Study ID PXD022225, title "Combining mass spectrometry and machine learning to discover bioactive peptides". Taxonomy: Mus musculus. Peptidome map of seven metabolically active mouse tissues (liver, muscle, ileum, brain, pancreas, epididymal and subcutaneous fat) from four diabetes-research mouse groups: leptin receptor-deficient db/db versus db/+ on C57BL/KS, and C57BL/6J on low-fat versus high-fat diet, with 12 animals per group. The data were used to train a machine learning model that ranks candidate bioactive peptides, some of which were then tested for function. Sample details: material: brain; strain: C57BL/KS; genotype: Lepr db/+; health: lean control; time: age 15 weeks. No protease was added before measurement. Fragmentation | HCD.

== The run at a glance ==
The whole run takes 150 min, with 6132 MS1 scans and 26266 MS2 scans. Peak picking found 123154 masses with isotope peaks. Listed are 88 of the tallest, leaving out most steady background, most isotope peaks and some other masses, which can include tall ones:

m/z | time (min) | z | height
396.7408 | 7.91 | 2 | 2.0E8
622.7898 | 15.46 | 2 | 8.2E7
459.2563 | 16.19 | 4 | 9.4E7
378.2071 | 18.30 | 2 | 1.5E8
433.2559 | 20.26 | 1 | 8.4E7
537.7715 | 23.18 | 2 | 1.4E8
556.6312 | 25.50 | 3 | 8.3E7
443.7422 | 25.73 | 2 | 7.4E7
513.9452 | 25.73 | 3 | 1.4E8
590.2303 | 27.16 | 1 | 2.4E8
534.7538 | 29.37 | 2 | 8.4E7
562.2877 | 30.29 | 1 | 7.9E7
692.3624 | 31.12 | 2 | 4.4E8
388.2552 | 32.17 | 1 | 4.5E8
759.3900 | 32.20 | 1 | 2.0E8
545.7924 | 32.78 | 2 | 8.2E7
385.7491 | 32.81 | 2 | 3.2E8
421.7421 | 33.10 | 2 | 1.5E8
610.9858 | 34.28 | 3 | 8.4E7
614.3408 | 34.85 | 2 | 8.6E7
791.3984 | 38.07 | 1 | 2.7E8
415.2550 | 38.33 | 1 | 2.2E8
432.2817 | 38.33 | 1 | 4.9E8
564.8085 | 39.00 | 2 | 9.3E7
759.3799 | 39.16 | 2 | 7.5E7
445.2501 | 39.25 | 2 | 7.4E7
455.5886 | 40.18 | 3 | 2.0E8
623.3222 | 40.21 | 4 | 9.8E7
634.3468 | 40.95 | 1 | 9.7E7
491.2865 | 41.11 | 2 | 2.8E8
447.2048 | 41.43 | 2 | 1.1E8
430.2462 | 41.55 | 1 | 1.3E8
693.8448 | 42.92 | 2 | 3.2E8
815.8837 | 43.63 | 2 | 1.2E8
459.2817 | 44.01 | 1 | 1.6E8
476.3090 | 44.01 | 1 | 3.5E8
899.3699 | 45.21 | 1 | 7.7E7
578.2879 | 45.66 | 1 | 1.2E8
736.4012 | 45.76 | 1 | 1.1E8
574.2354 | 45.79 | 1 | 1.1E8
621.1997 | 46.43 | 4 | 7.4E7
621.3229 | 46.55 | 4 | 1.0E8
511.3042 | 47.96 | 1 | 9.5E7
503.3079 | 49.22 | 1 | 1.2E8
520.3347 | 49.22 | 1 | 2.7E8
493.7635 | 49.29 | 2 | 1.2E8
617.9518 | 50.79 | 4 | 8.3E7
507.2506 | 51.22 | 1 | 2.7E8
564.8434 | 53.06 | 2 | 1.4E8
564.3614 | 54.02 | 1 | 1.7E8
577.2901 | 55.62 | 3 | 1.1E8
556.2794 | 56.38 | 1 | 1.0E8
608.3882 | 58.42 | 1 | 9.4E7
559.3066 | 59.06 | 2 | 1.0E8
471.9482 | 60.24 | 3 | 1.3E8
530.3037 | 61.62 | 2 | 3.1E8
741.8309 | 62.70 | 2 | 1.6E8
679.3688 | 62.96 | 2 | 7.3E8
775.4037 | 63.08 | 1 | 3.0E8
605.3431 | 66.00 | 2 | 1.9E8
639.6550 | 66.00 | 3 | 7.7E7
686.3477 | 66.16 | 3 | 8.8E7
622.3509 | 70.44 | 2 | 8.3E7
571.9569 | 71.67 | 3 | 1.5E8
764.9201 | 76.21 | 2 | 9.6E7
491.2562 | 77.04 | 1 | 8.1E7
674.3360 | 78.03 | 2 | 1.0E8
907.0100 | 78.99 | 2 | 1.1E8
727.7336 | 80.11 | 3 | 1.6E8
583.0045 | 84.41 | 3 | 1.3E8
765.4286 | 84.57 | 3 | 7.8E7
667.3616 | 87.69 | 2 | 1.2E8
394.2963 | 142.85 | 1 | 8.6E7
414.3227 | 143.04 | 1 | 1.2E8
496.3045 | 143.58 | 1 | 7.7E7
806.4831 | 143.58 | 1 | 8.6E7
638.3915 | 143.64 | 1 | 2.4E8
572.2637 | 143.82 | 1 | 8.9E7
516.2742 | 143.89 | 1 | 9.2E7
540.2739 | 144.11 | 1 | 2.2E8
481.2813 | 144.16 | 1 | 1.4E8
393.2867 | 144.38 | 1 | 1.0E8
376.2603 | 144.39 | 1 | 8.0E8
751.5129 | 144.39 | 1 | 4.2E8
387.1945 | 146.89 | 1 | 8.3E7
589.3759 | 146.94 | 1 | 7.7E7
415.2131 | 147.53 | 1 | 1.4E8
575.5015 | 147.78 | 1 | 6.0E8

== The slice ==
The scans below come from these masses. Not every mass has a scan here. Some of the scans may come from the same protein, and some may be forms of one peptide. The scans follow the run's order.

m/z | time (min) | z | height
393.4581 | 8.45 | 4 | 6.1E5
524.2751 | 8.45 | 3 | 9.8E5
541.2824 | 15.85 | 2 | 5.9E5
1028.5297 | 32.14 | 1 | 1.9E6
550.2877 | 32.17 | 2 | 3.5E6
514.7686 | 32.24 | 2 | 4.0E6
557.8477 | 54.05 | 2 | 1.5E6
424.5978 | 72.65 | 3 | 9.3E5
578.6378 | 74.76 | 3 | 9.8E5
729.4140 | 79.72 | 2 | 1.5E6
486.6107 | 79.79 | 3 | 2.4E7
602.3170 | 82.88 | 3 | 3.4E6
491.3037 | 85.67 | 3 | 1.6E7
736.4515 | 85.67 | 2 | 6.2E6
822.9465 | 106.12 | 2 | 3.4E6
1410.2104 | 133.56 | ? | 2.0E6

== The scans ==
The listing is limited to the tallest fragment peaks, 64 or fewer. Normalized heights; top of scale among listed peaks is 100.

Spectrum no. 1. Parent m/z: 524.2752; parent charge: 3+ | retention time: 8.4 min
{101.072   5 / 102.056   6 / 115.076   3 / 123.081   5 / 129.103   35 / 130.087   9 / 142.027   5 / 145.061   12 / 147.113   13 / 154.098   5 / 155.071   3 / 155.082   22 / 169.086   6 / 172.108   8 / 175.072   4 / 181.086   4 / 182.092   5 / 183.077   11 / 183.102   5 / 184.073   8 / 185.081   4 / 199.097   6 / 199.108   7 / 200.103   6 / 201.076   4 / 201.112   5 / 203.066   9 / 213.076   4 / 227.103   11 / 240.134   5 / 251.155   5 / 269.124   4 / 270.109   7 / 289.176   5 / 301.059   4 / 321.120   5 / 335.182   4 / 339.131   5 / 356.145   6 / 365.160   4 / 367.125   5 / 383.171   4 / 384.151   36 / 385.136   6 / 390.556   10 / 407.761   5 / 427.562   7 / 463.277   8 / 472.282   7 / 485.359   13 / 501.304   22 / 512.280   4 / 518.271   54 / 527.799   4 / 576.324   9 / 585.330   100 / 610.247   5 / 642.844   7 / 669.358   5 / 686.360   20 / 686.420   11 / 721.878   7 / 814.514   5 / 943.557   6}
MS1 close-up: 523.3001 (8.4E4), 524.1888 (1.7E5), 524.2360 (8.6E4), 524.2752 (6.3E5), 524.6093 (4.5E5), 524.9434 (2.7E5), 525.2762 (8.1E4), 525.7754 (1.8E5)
Assignment: QASDPEEKGKPGSIK
ID confidence: 99%
Not ruled out: n/a
Fragment assignments: 101.072 a1, 102.056 E immonium, 129.103 y1-H2O, 130.087 y1-NH3, 145.061 int(GS), 147.113 y1, 155.082 int(PG), 172.108 a2, 175.072 int(SD-CO), 182.092 b2-H2O, 183.077 b2-NH3, 199.108 int(PE-CO), 200.103 b2, 203.066 int(SD), 227.103 int(PE), 251.155 y5(2+), 269.124 b3-H2O, 270.109 b3-NH3, 356.145 int(PEE), 384.151 b4-H2O, 385.136 b4-NH3, 407.761 y8(2+), 463.277 y9-H2O(2+), 472.282 y9(2+), 501.304 y5, 518.271 parent-H2O(3+), 527.799 y10-H2O(2+), 576.324 y11-H2O(2+), 585.330 y11(2+), 610.247 b6-H2O, 642.844 y12(2+), 669.358 int(PEEKGK), 686.360 y13(2+), 686.420 y7, 721.878 y14(2+), 814.514 y8, 943.557 y9

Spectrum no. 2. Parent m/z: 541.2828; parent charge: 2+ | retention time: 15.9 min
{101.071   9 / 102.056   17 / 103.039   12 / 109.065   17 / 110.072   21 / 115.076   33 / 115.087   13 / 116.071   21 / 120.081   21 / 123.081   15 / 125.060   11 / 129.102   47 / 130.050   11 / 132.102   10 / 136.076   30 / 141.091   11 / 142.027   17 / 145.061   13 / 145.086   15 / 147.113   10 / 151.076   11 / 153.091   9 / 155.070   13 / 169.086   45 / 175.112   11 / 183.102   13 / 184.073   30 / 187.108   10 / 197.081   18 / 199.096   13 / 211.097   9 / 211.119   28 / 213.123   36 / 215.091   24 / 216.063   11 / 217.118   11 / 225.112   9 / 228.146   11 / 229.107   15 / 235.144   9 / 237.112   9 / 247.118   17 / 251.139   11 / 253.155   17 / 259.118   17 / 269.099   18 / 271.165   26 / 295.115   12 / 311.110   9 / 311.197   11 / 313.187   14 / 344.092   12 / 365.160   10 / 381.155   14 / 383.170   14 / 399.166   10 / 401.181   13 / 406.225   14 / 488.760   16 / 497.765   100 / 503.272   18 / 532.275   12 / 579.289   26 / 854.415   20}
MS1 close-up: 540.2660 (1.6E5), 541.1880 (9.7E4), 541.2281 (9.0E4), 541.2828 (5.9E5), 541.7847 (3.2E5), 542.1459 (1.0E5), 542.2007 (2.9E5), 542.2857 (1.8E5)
Assignment: ARFQPGYRS
ID confidence: 90%
Not ruled out: n/a
Fragment assignments: 101.071 Q immonium, 120.081 F immonium, 136.076 Y immonium, 211.119 b2-NH3, 228.146 b2, 488.760 b8(2+), 503.272 b4, 532.275 parent-H2O(2+), 579.289 y5, 854.415 y7

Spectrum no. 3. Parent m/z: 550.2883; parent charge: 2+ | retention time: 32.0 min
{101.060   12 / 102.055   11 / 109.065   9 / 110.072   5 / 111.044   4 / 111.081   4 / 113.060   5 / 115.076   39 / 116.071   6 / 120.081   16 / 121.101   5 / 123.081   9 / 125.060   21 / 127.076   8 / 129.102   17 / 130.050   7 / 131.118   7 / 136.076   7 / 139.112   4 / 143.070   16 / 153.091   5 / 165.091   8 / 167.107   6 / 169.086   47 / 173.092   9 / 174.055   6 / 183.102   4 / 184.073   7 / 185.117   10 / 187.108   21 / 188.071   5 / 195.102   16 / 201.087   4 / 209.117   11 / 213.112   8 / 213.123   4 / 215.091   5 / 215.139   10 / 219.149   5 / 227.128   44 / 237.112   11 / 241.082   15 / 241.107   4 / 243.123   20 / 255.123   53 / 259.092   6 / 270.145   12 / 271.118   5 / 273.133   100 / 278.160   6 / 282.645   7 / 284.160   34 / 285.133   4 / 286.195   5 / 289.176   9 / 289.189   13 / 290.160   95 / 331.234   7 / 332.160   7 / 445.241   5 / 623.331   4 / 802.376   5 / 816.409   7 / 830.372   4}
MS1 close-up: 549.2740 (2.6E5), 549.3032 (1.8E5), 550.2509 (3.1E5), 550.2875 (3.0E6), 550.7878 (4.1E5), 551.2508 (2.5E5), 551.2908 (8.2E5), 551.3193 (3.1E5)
Assignment: (ac)-SELNTKTPPA
ID confidence: 90%
Not ruled out: n/a
Fragment assignments: 102.055 a1, 130.050 b1, 187.108 y2, 241.082 b2-H2O, 259.092 b2, 284.160 y3, 816.409 b7

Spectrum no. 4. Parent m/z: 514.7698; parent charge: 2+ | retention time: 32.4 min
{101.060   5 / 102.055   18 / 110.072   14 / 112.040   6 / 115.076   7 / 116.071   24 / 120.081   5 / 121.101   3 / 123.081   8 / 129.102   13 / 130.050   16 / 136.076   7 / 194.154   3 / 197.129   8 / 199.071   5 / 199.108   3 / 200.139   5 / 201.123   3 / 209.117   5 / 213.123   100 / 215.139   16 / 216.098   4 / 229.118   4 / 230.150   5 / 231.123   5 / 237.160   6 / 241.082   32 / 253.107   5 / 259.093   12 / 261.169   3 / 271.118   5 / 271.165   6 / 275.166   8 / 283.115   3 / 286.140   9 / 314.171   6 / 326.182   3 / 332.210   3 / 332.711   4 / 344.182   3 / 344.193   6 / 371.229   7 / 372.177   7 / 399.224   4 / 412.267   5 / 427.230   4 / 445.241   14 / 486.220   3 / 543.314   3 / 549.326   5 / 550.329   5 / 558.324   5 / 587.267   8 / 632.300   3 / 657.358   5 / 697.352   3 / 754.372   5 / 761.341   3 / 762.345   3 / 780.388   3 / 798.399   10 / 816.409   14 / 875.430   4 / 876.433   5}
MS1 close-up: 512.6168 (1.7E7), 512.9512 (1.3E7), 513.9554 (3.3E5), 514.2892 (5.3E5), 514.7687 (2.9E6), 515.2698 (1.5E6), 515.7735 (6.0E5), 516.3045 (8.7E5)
Relative to scan 3, the neutral mass is about 71.04 Da lighter. Shared peaks include that scan's b1, b2 and b7. Shifted by that mass: scan 3's y2 to 116.071 (y1 here), y3 to 213.123 (y2 here).
Assignment: (ac)-SELNTKTPP
ID confidence: 99%
Not ruled out: n/a
Fragment assignments: 102.055 a1, 116.071 y1, 130.050 b1, 199.108 int(TP), 213.123 y2, 216.098 int(NT), 230.150 int(TK), 241.082 b2-H2O, 259.093 b2, 314.171 y3, 326.182 int(NTK-H2O), 344.182 a3, 344.193 int(NTK), 372.177 b3, 445.241 int(NTKT), 486.220 b4, 543.314 y5, 587.267 b5, 657.358 y6, 697.352 b6-H2O, 798.399 b7-H2O, 816.409 b7

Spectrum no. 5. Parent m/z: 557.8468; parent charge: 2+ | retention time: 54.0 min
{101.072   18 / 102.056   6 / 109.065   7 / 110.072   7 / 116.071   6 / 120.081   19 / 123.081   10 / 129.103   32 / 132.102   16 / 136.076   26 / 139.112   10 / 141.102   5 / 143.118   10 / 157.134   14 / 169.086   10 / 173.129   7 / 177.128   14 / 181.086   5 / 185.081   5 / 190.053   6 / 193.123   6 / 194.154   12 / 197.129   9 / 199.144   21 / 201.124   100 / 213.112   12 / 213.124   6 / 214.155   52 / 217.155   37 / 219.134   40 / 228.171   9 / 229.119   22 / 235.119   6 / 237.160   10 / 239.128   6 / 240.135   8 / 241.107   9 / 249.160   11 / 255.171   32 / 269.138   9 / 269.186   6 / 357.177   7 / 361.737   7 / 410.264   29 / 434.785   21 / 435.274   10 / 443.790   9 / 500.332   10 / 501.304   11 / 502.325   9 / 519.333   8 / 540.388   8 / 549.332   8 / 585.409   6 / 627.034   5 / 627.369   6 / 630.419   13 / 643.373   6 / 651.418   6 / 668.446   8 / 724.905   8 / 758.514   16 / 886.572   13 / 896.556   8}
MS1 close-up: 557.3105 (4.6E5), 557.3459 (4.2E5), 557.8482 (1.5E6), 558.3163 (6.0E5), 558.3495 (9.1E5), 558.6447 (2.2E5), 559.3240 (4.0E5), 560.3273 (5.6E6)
Assignment: DIQKKLGISL
ID confidence: 99%
Not ruled out: n/a
Fragment assignments: 101.072 Q immonium, 132.102 y1, 201.124 a2, 219.134 y2, 229.119 b2, 357.177 b3, 434.785 y8-H2O(2+), 435.274 y8-NH3(2+), 443.790 y8(2+), 500.332 y9(2+), 502.325 y5, 549.332 parent-NH3(2+), 630.419 y6, 758.514 y7, 886.572 y8, 896.556 b8

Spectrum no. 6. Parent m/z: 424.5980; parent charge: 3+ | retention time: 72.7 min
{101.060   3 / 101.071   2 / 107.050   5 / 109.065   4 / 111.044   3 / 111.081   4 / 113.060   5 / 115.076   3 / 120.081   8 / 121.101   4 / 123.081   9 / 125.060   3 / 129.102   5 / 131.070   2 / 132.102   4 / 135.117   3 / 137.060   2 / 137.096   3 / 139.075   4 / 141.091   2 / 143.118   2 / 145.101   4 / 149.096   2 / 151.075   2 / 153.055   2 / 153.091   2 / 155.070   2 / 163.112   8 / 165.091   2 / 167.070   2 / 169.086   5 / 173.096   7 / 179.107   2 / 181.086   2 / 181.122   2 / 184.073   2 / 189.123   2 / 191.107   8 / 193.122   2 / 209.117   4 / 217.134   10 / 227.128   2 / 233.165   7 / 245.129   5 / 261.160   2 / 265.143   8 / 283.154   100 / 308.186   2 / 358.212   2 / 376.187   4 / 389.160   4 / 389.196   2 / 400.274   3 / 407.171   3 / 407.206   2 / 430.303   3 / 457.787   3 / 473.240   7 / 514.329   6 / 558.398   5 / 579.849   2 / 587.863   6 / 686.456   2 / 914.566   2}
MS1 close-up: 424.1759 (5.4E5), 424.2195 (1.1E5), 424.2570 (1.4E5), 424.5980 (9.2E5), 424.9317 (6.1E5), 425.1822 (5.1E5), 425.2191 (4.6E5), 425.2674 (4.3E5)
Assignment: PFLDIQKKLGI
ID confidence: 99%
Not ruled out: n/a
Fragment assignments: 101.071 Q immonium, 120.081 F immonium, 132.102 y1, 189.123 y2, 217.134 a2, 245.129 b2, 358.212 b3, 376.187 int(FLD), 400.274 y7(2+), 430.303 y4, 457.787 y8(2+), 473.240 b4, 514.329 y9(2+), 558.398 y5, 587.863 y10(2+), 686.456 y6, 914.566 y8

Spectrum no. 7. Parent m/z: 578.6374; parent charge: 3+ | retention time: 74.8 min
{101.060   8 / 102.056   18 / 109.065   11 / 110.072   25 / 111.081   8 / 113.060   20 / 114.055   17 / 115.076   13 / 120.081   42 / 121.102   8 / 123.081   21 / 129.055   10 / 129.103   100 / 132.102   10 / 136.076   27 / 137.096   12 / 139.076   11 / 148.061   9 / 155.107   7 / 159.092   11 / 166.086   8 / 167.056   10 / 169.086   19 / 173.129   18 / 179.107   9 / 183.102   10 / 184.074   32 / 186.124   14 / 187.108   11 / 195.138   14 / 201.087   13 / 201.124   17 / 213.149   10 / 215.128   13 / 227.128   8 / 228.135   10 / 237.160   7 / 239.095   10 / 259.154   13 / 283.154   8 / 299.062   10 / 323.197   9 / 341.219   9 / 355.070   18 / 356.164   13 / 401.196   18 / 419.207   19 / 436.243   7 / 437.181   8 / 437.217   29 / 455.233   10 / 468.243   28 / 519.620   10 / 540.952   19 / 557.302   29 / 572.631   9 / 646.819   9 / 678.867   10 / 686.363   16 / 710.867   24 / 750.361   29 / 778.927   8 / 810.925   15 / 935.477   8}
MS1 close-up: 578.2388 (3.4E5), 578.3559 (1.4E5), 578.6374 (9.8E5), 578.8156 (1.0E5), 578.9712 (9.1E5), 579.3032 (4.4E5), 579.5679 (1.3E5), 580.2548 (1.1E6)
Assignment: (ac)-ASLKDLEGKWRLM(ox)E
ID confidence: 99%
Not ruled out: n/a
Fragment assignments: 102.056 E immonium, 114.055 b1, 148.061 y1, 159.092 W immonium, 201.087 b2, 436.243 y7-CH4SO(2+), 468.243 y7(2+), 540.952 y13(3+), 557.302 parent-CH4SO(3+), 572.631 parent-H2O(3+), 646.819 y10(2+), 678.867 y11-CH4SO(2+), 686.363 y5-CH4SO, 710.867 y11(2+), 750.361 y5, 778.927 y13-CH4SO(2+), 810.925 y13(2+), 935.477 y7

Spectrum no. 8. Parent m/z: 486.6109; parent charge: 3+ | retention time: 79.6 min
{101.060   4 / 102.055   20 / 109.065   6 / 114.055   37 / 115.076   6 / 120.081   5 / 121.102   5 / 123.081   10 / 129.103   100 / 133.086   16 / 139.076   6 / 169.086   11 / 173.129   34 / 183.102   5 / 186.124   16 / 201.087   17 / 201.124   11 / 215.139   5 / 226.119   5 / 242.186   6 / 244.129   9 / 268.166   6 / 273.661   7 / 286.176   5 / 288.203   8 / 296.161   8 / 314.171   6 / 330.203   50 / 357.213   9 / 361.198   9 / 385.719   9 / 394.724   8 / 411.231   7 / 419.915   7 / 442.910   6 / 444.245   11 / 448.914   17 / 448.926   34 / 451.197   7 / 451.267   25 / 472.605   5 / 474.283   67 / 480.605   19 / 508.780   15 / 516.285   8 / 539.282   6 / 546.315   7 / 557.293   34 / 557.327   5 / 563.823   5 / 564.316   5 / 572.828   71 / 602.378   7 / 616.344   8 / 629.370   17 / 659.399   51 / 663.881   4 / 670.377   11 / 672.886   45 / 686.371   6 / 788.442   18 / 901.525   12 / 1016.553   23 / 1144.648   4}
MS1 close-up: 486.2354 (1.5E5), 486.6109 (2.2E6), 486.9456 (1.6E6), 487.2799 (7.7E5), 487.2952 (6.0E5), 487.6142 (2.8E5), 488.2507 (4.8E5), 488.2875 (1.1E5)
Compared with scan 7, the neutral mass is about 276.08 Da lighter. The peaks in common include scan 7's b1 and b2. Shifted by that mass, divided by the ion's charge: scan 7's y5 to 474.283 (y3 here), y7 to 659.399 (y5 here), y7(2+) to 330.203 (y5(2+) here), y10(2+) to 508.780 (y8(2+) here), y11(2+) to 572.828 (y9(2+) here).
Assignment: (ac)-ASLKDLEGKWRL
ID confidence: 99%
Not ruled out: n/a
Fragment assignments: 102.055 E immonium, 114.055 b1, 173.129 int(SL-CO), 186.124 int(GK), 201.087 b2, 201.124 int(SL), 242.186 int(LK), 244.129 int(KD), 286.176 a3, 288.203 y2, 296.161 b3-H2O, 314.171 b3, 330.203 y5(2+), 357.213 int(LKD), 385.719 y6-H2O(2+), 394.724 y6(2+), 419.915 y10(3+), 444.245 int(SLKD), 448.926 y11(3+), 451.267 y7(2+), 474.283 y3, 480.605 parent-H2O(3+), 508.780 y8(2+), 539.282 b5-H2O, 557.293 b5, 563.823 y9-H2O(2+), 564.316 y9-NH3(2+), 572.828 y9(2+), 602.378 y4, 629.370 y10(2+), 659.399 y5, 663.881 y11-H2O(2+), 670.377 b6, 672.886 y11(2+), 788.442 y6, 901.525 y7, 1016.553 y8, 1144.648 y9

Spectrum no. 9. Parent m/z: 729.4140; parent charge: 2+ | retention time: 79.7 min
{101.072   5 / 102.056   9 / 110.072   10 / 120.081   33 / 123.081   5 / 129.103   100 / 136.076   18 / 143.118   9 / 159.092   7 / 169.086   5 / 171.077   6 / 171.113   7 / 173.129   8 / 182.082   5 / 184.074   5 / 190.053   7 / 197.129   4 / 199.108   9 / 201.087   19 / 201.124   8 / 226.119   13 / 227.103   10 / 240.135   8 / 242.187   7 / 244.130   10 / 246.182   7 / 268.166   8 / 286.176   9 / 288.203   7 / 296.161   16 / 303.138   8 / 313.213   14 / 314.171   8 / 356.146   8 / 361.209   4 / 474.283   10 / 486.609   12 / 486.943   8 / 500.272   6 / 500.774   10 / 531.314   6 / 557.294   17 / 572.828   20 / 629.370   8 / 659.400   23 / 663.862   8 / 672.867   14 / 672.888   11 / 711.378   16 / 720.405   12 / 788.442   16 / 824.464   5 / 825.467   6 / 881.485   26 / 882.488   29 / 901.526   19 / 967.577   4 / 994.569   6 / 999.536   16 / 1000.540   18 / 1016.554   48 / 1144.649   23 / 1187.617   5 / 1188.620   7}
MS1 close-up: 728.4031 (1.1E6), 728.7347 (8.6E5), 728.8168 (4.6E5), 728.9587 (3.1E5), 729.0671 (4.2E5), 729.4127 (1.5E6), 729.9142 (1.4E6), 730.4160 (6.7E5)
The same neutral mass as scan 8, in a different charge state and at about the same time. Shared peaks include that scan's y5, y6, y7, y8, y9, y9(2+), y10(2+) and y11(2+).
Assignment: (ac)-ASLKDLEGKWRL
ID confidence: 99%
Not ruled out: n/a
Fragment assignments: 102.056 E immonium, 159.092 W immonium, 201.087 b2, 286.176 a3, 288.203 y2, 296.161 b3-H2O, 314.171 b3, 474.283 y3, 500.272 y8-NH3(2+), 557.294 b5, 572.828 y9(2+), 629.370 y10(2+), 659.400 y5, 663.862 b11(2+), 672.888 y11(2+), 720.405 parent-H2O(2+), 788.442 y6, 901.526 y7, 999.536 y8-NH3, 1000.540 y8-NH3+i, 1016.554 y8, 1144.649 y9

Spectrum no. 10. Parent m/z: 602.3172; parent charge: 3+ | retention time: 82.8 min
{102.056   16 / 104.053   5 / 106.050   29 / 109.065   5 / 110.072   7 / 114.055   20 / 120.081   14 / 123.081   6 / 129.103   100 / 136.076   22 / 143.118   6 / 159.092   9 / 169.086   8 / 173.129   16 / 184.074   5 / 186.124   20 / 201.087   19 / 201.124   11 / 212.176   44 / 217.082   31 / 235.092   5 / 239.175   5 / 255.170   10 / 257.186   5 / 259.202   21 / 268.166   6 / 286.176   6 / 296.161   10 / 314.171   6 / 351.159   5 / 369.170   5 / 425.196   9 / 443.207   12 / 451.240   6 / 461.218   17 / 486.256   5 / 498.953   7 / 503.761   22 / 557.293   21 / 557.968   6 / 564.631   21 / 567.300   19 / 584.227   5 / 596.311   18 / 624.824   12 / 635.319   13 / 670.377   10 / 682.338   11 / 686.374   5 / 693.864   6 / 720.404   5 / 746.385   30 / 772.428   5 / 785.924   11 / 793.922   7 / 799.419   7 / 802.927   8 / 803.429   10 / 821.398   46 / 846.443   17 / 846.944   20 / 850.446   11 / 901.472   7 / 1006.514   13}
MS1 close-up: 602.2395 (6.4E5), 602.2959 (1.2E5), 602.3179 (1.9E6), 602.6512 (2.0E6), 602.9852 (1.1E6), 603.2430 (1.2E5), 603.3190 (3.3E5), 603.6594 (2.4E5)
Relative to scan 9, this peptide measures about 347.12 Da heavier. Shared peaks include that scan's b2, b3 and b5. Shifted by that mass, divided by the ion's charge: that scan's y2 to 635.319 (y5 here), y3 to 821.398 (y6 here), y5 to 1006.514 (y8 here), y9(2+) to 746.385 (y12(2+) here), y10(2+) to 802.927 (y13(2+) here).
Assignment: (ac)-ASLKDLEGKWRLMES
ID confidence: 99%
Not ruled out: n/a
Fragment assignments: 102.056 E immonium, 104.053 M immonium, 106.050 y1, 114.055 b1, 159.092 W immonium, 173.129 int(SL-CO), 186.124 int(GK), 201.087 b2, 201.124 int(SL), 217.082 y2-H2O, 235.092 y2, 286.176 a3, 296.161 b3-H2O, 314.171 b3, 486.256 int(KDLE), 503.761 y8(2+), 557.293 b5, 564.631 y14(3+), 596.311 parent-H2O(3+), 624.824 y10(2+), 635.319 y5, 670.377 b6, 682.338 y11(2+), 720.404 b12(2+), 746.385 y12(2+), 785.924 b13(2+), 793.922 y13-H2O(2+), 799.419 b7, 802.927 y13(2+), 803.429 y13(2+)+i, 821.398 y6, 846.443 y14(2+), 846.944 y14(2+)+i, 850.446 b14(2+), 1006.514 y8

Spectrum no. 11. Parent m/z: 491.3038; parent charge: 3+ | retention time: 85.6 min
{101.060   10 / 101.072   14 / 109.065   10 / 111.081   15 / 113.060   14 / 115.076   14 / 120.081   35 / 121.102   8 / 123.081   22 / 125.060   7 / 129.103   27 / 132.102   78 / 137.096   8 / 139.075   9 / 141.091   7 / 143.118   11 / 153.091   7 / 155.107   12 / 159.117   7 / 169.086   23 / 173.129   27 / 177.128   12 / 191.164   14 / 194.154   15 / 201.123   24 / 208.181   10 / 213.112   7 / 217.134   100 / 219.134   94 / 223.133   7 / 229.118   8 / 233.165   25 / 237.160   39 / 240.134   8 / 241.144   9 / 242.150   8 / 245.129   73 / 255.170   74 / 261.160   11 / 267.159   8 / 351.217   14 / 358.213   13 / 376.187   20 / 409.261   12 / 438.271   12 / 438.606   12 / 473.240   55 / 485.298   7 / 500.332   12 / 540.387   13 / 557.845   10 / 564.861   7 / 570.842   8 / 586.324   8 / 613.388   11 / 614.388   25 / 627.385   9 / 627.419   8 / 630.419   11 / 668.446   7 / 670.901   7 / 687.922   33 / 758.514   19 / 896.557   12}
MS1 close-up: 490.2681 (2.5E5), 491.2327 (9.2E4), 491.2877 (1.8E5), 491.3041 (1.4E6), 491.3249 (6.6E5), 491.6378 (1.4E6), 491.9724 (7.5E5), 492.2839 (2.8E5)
Against scan 6, the neutral mass is about 200.12 Da heavier. Shared peaks include that scan's b2, b3, b4 and y1. Moved by the same mass, divided by the ion's charge: that scan's y4 to 630.419 (y6 here), y5 to 758.514 (y7 here), y7(2+) to 500.332 (y9(2+) here), y8(2+) to 557.845 (y10(2+) here), y9(2+) to 614.388 (y11(2+) here).
Assignment: PFLDIQKKLGISL
ID confidence: 99%
Not ruled out: n/a
Fragment assignments: 101.072 Q immonium, 120.081 F immonium, 132.102 y1, 201.123 y2-H2O, 217.134 a2, 219.134 y2, 229.118 int(LD), 233.165 int(FL-CO), 242.150 int(IQ), 245.129 b2, 261.160 int(FL), 358.213 b3, 376.187 int(FLD), 473.240 b4, 485.298 parent-H2O(3+), 500.332 y9(2+), 557.845 y10(2+), 570.842 b10(2+), 586.324 b5, 613.388 y6-NH3, 614.388 y11(2+), 627.385 b11(2+), 630.419 y6, 670.901 b12(2+), 687.922 y12(2+), 758.514 y7

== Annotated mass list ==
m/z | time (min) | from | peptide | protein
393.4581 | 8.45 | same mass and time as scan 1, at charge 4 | QASDPEEKGKPGSIK | Pcp4l1
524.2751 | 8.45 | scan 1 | QASDPEEKGKPGSIK | Pcp4l1
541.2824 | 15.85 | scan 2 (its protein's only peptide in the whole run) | ARFQPGYRS | Mapk1 (rests on one peptide)
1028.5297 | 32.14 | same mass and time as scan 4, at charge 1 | (ac)-SELNTKTPP | Pcp4l1
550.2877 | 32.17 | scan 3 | (ac)-SELNTKTPPA | Pcp4l1
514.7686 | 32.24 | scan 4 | (ac)-SELNTKTPP | Pcp4l1
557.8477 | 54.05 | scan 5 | DIQKKLGISL | Ndufs5
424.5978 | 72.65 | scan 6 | PFLDIQKKLGI | Ndufs5
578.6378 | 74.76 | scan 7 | (ac)-ASLKDLEGKWRLM(ox)E | Fabp5
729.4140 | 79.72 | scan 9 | (ac)-ASLKDLEGKWRL | Fabp5
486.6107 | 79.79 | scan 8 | (ac)-ASLKDLEGKWRL | Fabp5
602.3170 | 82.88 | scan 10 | (ac)-ASLKDLEGKWRLMES | Fabp5
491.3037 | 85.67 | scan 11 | PFLDIQKKLGISL | Ndufs5
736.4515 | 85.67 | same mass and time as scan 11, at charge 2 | PFLDIQKKLGISL | Ndufs5
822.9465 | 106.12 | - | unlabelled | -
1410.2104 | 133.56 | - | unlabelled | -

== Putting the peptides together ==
- Scans 1, 3 and 4: 3 peptides of Purkinje cell protein 4-like protein 1 (Pcp4l1, Q6W8Q3). These scans cover residues 2-11 and 14-28 of its 68 residues.
- Scans 5, 6 and 11: 3 peptides of NADH dehydrogenase [ubiquinone] iron-sulfur protein 5 (Ndufs5, Q99LY9). These scans cover residues 2-14 of its 106 residues.
- Scans 7, 8, 9 and 10: 3 peptides of Fatty acid-binding protein 5 (Fabp5, Q05816). These scans cover residues 2-16 of its 135 residues.